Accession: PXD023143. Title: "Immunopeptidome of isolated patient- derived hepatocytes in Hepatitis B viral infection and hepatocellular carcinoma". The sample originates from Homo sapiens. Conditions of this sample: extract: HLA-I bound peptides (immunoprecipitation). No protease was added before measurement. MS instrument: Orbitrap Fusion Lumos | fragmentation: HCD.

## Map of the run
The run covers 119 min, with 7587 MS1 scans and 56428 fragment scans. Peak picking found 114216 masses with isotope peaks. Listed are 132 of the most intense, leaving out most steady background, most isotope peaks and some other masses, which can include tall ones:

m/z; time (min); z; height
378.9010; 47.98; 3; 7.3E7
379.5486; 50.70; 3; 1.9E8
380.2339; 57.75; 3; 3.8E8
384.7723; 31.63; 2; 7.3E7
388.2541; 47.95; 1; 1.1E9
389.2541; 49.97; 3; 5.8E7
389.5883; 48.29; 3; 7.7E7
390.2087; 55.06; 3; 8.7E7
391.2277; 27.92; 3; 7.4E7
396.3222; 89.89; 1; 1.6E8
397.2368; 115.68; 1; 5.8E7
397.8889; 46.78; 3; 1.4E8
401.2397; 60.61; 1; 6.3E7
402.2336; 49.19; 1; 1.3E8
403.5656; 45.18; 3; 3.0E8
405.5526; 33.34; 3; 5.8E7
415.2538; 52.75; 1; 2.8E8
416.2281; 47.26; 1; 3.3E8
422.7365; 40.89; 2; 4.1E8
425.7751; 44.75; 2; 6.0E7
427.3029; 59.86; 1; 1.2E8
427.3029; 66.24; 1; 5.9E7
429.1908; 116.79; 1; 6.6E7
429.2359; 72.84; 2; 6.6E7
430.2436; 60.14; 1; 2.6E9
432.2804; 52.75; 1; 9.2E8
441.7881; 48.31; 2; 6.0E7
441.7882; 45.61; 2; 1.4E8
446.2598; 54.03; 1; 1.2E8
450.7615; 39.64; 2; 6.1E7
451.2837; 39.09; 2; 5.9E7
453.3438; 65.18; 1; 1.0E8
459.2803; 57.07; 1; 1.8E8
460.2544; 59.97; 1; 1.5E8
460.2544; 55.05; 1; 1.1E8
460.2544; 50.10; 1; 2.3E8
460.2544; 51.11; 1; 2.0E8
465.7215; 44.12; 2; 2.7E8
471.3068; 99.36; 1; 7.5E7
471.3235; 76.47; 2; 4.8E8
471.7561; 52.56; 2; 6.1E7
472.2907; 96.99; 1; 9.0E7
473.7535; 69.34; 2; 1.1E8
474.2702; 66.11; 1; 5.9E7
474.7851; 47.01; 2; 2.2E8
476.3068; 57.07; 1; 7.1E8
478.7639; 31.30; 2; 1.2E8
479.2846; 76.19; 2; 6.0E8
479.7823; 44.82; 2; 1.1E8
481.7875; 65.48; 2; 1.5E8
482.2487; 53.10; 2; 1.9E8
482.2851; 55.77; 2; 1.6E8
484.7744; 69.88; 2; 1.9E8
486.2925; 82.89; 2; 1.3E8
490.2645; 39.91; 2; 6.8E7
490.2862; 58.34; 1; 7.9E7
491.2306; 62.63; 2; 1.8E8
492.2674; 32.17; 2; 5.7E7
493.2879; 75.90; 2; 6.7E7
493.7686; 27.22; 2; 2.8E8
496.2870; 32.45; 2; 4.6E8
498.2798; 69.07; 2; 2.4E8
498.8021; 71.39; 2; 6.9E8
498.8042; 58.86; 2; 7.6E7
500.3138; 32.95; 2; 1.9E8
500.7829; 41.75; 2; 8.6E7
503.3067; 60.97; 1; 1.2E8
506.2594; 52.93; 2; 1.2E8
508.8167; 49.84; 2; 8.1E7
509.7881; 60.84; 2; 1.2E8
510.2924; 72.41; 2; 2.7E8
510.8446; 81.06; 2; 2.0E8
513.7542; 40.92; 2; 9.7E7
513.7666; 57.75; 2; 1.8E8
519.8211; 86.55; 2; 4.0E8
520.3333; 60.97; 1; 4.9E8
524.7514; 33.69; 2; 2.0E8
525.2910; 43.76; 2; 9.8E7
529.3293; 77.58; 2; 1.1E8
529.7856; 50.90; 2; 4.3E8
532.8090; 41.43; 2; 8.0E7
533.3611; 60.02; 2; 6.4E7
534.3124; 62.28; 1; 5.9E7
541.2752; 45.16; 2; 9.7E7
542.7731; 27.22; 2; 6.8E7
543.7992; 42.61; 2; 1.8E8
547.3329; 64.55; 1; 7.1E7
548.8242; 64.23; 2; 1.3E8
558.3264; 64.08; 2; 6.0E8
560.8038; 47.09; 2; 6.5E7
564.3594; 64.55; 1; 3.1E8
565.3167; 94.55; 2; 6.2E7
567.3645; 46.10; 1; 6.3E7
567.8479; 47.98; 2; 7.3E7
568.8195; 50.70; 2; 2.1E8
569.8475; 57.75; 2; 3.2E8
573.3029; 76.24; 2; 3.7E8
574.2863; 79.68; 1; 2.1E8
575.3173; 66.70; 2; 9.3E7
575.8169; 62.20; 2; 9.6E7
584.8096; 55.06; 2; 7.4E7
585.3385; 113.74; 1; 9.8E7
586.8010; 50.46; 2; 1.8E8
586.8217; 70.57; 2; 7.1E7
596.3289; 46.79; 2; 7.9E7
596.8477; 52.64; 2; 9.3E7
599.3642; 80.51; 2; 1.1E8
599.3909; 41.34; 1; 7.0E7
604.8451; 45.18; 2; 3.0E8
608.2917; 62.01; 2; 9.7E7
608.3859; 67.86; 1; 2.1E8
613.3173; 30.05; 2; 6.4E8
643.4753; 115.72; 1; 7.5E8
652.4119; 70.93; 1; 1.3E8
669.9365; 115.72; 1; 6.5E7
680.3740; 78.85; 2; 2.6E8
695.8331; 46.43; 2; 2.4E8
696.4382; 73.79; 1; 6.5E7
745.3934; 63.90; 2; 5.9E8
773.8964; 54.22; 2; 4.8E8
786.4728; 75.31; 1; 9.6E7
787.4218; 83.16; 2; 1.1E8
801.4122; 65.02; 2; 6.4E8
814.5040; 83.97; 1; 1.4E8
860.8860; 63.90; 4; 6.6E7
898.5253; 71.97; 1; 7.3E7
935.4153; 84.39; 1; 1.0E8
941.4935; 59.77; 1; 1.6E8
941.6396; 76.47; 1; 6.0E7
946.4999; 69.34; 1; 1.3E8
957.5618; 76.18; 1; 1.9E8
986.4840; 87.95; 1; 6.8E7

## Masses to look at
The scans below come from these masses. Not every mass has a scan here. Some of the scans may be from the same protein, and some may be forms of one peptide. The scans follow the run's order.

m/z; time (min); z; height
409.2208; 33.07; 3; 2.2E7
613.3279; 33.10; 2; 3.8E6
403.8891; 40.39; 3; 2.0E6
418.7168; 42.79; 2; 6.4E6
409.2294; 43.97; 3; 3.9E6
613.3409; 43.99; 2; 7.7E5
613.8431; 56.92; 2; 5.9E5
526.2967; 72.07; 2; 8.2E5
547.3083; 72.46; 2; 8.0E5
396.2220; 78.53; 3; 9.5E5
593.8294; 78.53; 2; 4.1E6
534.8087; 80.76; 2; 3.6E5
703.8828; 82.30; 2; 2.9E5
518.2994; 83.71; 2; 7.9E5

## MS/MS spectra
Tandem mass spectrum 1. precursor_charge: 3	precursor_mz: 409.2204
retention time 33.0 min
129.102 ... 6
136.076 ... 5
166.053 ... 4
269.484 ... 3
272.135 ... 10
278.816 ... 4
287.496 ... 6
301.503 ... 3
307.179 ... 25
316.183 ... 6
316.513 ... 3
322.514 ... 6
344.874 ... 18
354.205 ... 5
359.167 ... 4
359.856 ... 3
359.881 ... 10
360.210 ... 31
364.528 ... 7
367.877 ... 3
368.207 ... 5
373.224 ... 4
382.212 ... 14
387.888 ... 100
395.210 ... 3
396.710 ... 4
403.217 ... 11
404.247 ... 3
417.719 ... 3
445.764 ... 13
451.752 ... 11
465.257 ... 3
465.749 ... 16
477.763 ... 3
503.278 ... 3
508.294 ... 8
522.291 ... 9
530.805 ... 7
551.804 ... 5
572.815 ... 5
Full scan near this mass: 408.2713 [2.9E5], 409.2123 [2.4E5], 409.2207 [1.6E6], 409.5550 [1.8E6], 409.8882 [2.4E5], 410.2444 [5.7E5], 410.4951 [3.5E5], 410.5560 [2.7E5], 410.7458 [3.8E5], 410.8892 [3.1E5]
Top candidate: RDSYRRILM(ox)
How sure: very strong
Source protein: cAMP-dependent protein kinase type I-alpha regulatory subunit (PRKAR1A, P10644) (or a close relative)
Explained peaks:
m/z 136.076: immonium Y
m/z 166.053: y(1)
m/z 272.135: b(2)
m/z 359.167: b(3)
m/z 387.888: precursor-CH4SO+++
m/z 403.217: precursor-H2O+++
m/z 417.719: b(6)++
m/z 445.764: y(7)-CH4SO++
m/z 465.257: b(7)-H2O++
m/z 465.749: b(7)-NH3++
m/z 477.763: y(7)++
m/z 522.291: b(8)-NH3++
m/z 530.805: b(8)++

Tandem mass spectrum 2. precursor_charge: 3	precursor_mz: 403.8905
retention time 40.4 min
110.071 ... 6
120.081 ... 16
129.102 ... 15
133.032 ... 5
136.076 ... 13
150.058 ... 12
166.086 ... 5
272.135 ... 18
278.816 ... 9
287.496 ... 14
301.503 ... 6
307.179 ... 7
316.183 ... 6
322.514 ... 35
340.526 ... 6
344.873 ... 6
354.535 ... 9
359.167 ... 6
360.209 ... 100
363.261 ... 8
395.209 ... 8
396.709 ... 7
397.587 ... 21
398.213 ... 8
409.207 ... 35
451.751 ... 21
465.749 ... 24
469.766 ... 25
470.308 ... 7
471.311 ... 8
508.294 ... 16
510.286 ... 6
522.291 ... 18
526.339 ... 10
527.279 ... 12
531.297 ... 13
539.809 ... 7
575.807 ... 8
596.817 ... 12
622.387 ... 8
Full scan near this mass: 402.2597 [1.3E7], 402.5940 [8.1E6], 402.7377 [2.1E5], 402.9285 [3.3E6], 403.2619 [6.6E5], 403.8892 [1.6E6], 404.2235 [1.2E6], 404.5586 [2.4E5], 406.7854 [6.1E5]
Compared with scan 1, this peptide measures about 15.99 Da lighter. The peaks in common include that scan's b(2) and b(3). Shifted by that mass, divided by the ion's charge: scan 1's y(1) to 150.058, y(7)++ to 469.766.
Top candidate: RDSYRRILM
How sure: very strong
Source protein: cAMP-dependent protein kinase type I-alpha regulatory subunit (PRKAR1A, P10644) (or a close relative)
Explained peaks:
m/z 136.076: immonium Y
m/z 150.058: y(1)
m/z 272.135: b(2)
m/z 359.167: b(3)
m/z 398.213: precursor-NH3+++
m/z 409.207: b(6)-NH3++
m/z 465.749: b(7)-NH3++
m/z 469.766: y(7)++
m/z 522.291: b(8)-NH3++
m/z 527.279: y(8)++

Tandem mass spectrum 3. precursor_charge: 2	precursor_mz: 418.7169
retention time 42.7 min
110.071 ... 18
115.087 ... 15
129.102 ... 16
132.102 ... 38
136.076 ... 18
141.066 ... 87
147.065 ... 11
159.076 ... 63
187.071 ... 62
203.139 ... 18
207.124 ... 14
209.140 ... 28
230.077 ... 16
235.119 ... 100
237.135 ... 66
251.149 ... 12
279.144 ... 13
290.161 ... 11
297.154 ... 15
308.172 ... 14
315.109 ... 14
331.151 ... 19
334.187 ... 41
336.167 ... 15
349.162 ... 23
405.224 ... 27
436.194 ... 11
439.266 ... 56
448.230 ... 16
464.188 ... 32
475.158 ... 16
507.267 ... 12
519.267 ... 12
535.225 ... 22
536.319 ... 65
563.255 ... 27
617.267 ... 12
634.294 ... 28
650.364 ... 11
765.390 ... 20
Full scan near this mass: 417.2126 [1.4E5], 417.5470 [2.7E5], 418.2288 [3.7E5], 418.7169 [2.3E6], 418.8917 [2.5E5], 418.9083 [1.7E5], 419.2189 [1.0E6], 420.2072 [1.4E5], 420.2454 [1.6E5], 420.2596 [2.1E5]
Top candidate: ADNPHVAL
How sure: very strong
Source protein: Hypoxia up-regulated protein 1 (HYOU1, Q9Y4L1)
Explained peaks:
m/z 110.071: immonium H
m/z 132.102: y(1)
m/z 159.076: a(2)
m/z 187.071: b(2)
m/z 203.139: y(2)
m/z 308.172: int. HVA
m/z 334.187: int. PHV
m/z 349.162: int. NPH
m/z 405.224: int. PHVA
m/z 439.266: y(4)
m/z 448.230: int. NPHV
m/z 464.188: int. DNPH
m/z 535.225: b(5)
m/z 536.319: y(5)
m/z 617.267: b(6)-NH3
m/z 634.294: b(6)
m/z 650.364: y(6)
m/z 765.390: y(7)

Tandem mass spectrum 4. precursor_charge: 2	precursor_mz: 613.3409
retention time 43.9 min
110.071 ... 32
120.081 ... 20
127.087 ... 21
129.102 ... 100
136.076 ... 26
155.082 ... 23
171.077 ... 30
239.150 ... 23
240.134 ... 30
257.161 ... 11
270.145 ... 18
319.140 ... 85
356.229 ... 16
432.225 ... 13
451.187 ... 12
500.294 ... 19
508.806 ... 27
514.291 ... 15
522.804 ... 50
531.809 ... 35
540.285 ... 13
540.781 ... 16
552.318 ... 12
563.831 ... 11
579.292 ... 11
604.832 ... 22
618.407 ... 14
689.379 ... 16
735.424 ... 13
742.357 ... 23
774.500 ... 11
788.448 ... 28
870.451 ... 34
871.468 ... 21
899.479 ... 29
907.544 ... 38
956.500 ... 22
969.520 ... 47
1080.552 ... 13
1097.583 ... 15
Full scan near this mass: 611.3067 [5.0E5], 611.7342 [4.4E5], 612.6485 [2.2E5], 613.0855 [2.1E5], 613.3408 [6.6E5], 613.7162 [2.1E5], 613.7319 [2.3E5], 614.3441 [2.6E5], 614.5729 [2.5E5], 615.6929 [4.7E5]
Top candidate: KQVKYFIHY
How sure: very strong
Source protein: Mortality factor 4-like protein 1 (MORF4L1, Q9UBU8)
Explained peaks:
m/z 110.071: immonium H
m/z 120.081: immonium F
m/z 136.076: immonium Y
m/z 239.150: b(2)-H2O
m/z 240.134: b(2)-NH3
m/z 257.161: b(2)
m/z 319.140: y(2)
m/z 356.229: b(3)
m/z 432.225: y(3)
m/z 514.291: b(8)-NH3++
m/z 522.804: b(8)++
m/z 540.781: y(8)-NH3++
m/z 552.318: int. KYFI
m/z 579.292: y(4)
m/z 604.832: precursor-NH3++
m/z 742.357: y(5)
m/z 870.451: y(6)
m/z 907.544: b(7)
m/z 969.520: y(7)
m/z 1080.552: y(8)-NH3
m/z 1097.583: y(8)

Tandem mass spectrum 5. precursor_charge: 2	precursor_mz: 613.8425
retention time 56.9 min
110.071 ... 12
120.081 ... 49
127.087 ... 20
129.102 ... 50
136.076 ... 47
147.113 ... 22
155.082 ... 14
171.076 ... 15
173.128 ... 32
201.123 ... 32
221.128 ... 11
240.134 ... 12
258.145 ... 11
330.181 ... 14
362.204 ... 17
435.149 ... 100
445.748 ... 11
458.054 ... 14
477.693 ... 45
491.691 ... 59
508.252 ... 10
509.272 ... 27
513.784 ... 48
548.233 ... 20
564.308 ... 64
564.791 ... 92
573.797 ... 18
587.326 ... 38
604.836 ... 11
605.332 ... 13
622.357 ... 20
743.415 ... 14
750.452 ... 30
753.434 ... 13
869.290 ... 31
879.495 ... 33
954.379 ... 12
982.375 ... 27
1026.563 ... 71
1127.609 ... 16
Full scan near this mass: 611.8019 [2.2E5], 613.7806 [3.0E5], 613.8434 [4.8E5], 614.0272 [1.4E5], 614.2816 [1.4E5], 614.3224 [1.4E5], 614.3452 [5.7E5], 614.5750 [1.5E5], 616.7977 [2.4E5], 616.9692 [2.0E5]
Top candidate: VTFEKIFSQK
How sure: very strong
Source protein: Beta-adrenergic receptor kinase 1 (GRK2, P25098)
Explained peaks:
m/z 120.081: immonium F
m/z 129.102: y(1)-H2O
m/z 147.113: y(1)
m/z 173.128: a(2)
m/z 201.123: b(2)
m/z 258.145: y(2)-NH3
m/z 330.181: b(3)-H2O
m/z 362.204: y(3)
m/z 509.272: y(4)
m/z 513.784: y(8)++
m/z 564.308: y(9)++
m/z 604.836: precursor-H2O++
m/z 605.332: b(5)
m/z 622.357: y(5)
m/z 750.452: y(6)
m/z 879.495: y(7)
m/z 1026.563: y(8)
m/z 1127.609: y(9)

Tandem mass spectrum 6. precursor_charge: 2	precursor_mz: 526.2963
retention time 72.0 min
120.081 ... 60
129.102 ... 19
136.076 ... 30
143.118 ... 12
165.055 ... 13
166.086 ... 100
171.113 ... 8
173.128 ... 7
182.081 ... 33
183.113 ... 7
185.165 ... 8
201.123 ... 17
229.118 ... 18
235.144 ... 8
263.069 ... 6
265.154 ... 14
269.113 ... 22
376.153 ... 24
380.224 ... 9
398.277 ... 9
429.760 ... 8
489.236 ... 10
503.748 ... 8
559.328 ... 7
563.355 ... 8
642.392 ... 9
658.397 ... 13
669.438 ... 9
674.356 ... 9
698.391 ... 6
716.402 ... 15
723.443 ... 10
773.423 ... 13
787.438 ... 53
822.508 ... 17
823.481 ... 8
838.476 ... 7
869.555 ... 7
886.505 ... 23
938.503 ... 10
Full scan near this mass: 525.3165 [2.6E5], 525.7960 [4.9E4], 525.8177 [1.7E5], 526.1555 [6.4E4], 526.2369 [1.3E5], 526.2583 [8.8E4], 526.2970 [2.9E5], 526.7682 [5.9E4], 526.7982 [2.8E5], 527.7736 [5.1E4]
Top candidate: LDM(ox)LKVAVF
How sure: very strong
Source protein: Piezo-type mechanosensitive ion channel component 1 (PIEZO1, Q92508)
Explained peaks:
m/z 120.081: immonium F
m/z 143.118: int. VA-CO
m/z 166.086: y(1)
m/z 171.113: int. VA
m/z 201.123: a(2)
m/z 229.118: b(2)
m/z 263.069: int. DM(ox)
m/z 265.154: y(2)
m/z 376.153: b(3)
m/z 398.277: int. KVAV
m/z 489.236: b(4)
m/z 563.355: y(5)
m/z 698.391: b(6)-H2O
m/z 716.402: b(6)
m/z 723.443: b(7)-CH4SO
m/z 787.438: b(7)
m/z 822.508: b(8)-CH4SO
m/z 823.481: y(7)
m/z 886.505: b(8)
m/z 938.503: y(8)

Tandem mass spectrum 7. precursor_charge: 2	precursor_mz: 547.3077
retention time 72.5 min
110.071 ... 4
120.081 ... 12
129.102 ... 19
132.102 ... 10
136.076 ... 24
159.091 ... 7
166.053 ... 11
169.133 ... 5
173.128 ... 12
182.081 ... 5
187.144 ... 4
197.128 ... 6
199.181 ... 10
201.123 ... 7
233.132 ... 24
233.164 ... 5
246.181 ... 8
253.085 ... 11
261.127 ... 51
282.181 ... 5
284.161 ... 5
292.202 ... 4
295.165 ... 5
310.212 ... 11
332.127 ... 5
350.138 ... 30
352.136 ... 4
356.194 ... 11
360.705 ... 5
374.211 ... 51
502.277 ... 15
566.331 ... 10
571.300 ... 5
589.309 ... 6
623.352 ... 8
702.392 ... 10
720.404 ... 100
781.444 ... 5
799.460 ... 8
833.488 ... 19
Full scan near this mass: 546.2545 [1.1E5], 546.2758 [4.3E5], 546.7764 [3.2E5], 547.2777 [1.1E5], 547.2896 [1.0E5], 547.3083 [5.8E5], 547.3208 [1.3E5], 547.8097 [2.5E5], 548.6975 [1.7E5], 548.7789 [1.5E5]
Top candidate: M(ox)LLPGPLHSL
How sure: very strong
Source protein: Nesprin-2 (SYNE2, Q8WXH0)
Explained peaks:
m/z 110.071: immonium H
m/z 132.102: y(1)
m/z 197.128: b(2)-CH4SO
m/z 201.123: y(2)-H2O
m/z 233.132: a(2)
m/z 261.127: b(2)
m/z 310.212: b(3)-CH4SO
m/z 356.194: y(3)
m/z 360.705: y(7)++
m/z 374.211: b(3)
m/z 502.277: int. PGPLH
m/z 566.331: y(5)
m/z 589.309: int. PGPLHS
m/z 623.352: y(6)
m/z 702.392: y(7)-H2O
m/z 720.404: y(7)
m/z 833.488: y(8)

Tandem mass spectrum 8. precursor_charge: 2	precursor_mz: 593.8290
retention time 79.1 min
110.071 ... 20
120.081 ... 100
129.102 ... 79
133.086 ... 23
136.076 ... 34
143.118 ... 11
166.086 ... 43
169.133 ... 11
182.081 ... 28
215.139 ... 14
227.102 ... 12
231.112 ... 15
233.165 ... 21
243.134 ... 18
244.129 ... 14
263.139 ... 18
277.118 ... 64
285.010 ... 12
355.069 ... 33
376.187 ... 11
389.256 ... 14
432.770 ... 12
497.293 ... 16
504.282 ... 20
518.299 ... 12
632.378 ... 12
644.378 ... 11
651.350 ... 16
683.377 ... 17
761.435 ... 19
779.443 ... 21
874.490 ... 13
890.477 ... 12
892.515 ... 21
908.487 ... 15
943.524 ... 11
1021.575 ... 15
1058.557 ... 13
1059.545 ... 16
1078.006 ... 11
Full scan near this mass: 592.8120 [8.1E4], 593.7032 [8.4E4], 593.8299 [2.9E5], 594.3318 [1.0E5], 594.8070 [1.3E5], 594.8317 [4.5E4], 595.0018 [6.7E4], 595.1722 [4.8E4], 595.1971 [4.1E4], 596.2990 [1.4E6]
Top candidate: KDFIKFIEF
How sure: very strong
Source protein: Nesprin-2 (SYNE2, Q8WXH0)
Explained peaks:
m/z 120.081: immonium F
m/z 166.086: y(1)
m/z 215.139: int. IE-CO
m/z 227.102: b(2)-NH3
m/z 243.134: int. IE
m/z 244.129: b(2)
m/z 277.118: y(2)-H2O
m/z 376.187: int. DFI
m/z 389.256: int. FIK
m/z 504.282: b(4)
m/z 518.299: int. KFIE
m/z 632.378: b(5)
m/z 683.377: y(5)
m/z 761.435: b(6)-H2O
m/z 779.443: b(6)
m/z 943.524: y(7)
m/z 1021.575: b(8)
m/z 1058.557: y(8)

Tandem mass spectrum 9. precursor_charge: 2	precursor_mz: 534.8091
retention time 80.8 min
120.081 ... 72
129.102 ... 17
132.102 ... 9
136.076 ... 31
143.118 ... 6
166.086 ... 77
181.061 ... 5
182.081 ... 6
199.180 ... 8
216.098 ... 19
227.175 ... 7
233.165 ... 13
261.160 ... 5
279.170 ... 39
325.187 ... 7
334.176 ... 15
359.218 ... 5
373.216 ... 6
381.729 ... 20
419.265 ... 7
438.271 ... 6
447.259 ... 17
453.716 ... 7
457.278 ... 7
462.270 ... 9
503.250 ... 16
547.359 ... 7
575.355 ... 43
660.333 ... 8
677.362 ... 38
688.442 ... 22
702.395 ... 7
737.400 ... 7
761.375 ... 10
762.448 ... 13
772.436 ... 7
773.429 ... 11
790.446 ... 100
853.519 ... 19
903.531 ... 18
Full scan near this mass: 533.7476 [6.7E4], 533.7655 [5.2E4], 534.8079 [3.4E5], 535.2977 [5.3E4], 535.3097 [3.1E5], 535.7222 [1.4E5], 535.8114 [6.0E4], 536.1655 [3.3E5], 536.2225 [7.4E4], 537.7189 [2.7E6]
Top candidate: SQKLGYLLF
How sure: very strong
Source protein: Beta-adrenergic receptor kinase 1 (GRK2, P25098)
Explained peaks:
m/z 120.081: immonium F
m/z 136.076: immonium Y
m/z 166.086: y(1)
m/z 199.180: int. LL-CO
m/z 216.098: b(2)
m/z 227.175: int. LL
m/z 261.160: y(2)-H2O
m/z 279.170: y(2)
m/z 334.176: int. LGY
m/z 447.259: int. LGYL
m/z 457.278: b(4)
m/z 462.270: int. KLGY
m/z 660.333: b(6)-NH3
m/z 677.362: b(6)
m/z 762.448: a(7)
m/z 772.436: b(7)-H2O
m/z 790.446: b(7)
m/z 853.519: y(7)
m/z 903.531: b(8)

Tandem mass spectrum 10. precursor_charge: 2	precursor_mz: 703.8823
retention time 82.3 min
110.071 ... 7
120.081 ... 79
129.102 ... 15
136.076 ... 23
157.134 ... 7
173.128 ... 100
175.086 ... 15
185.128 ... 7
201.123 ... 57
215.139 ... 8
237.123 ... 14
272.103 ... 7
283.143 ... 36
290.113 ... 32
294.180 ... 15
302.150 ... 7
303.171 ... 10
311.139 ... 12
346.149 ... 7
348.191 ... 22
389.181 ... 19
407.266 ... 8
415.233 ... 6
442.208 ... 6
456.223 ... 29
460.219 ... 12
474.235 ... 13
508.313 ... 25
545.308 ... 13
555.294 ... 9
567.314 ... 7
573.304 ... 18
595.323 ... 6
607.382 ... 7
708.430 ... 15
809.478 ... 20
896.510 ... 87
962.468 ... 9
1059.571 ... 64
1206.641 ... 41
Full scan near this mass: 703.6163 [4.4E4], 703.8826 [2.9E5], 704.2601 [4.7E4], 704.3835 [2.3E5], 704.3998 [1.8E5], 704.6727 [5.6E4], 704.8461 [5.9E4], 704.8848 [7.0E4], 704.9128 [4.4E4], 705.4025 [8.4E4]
Top candidate: SLFYSTTVTLFK
How sure: very strong
Source protein: Immunoglobulin heavy constant mu (IGHM, P01871)
Explained peaks:
m/z 120.081: immonium F
m/z 129.102: y(1)-H2O
m/z 136.076: immonium Y
m/z 173.128: a(2)
m/z 201.123: b(2)
m/z 215.139: int. TL
m/z 283.143: int. FY-CO
m/z 294.180: y(2)
m/z 311.139: int. FY
m/z 348.191: b(3)
m/z 407.266: y(3)
m/z 508.313: y(4)
m/z 607.382: y(5)
m/z 708.430: y(6)
m/z 809.478: y(7)
m/z 896.510: y(8)
m/z 1059.571: y(9)
m/z 1206.641: y(10)

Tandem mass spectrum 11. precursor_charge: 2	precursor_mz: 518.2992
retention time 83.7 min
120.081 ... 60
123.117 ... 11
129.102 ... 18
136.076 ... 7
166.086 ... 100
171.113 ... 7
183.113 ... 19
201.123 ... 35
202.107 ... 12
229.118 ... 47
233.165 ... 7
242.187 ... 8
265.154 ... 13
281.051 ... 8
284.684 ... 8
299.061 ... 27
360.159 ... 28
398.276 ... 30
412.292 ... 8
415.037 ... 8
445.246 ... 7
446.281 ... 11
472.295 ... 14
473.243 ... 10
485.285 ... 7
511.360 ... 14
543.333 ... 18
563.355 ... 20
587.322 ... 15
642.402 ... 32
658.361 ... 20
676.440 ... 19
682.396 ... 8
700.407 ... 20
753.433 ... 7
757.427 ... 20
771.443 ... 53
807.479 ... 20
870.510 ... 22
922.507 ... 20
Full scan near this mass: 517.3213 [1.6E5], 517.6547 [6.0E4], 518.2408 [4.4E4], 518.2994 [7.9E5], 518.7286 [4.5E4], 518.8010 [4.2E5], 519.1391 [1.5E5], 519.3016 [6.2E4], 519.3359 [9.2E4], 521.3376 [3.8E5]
Compared with scan 6, the neutral mass is about 15.99 Da lighter. The peaks in common include scan 6's b(2), y(1), y(2) and y(5). Moved by the same mass: scan 6's b(3) to 360.159, b(4) to 473.243, b(6) to 700.407, b(7) to 771.443, b(8) to 870.510.
Top candidate: LDMLKVAVF
How sure: very strong
Source protein: Piezo-type mechanosensitive ion channel component 1 (PIEZO1, Q92508)
Explained peaks:
m/z 120.081: immonium F
m/z 166.086: y(1)
m/z 171.113: int. VA
m/z 201.123: a(2)
m/z 229.118: b(2)
m/z 242.187: int. LK
m/z 265.154: y(2)
m/z 360.159: b(3)
m/z 398.276: int. KVAV
m/z 412.292: int. LKVA
m/z 445.246: a(4)
m/z 472.295: int. MLKV
m/z 473.243: b(4)
m/z 563.355: y(5)
m/z 676.440: y(6)
m/z 682.396: b(6)-H2O
m/z 700.407: b(6)
m/z 753.433: b(7)-H2O
m/z 771.443: b(7)
m/z 807.479: y(7)
m/z 870.510: b(8)
m/z 922.507: y(8)

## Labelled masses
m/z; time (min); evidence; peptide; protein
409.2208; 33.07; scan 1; RDSYRRILM(ox); PRKAR1A (or a close relative)
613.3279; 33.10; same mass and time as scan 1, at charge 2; RDSYRRILM(ox); PRKAR1A (or a close relative)
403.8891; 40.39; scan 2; RDSYRRILM; PRKAR1A (or a close relative)
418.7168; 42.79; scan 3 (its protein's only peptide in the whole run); ADNPHVAL; HYOU1 (rests on one peptide)
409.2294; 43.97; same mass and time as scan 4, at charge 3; KQVKYFIHY; MORF4L1
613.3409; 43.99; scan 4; KQVKYFIHY; MORF4L1
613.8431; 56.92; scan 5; VTFEKIFSQK; GRK2
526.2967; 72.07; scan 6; LDM(ox)LKVAVF; PIEZO1
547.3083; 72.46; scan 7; M(ox)LLPGPLHSL; SYNE2
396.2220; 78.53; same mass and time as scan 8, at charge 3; KDFIKFIEF; SYNE2
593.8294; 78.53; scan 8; KDFIKFIEF; SYNE2
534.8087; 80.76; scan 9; SQKLGYLLF; GRK2
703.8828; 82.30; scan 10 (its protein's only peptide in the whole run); SLFYSTTVTLFK; IGHM (rests on one peptide)
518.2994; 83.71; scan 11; LDMLKVAVF; PIEZO1

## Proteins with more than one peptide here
- Scans 5 and 9: 2 peptides of Beta-adrenergic receptor kinase 1 (GRK2, P25098). These scans cover residues 53-68 of its 689 residues.
- Scans 7 and 8: 2 peptides of Nesprin-2 (SYNE2, Q8WXH0). These scans cover residues 4396-4404 and 5466-5475 of its 6885 residues.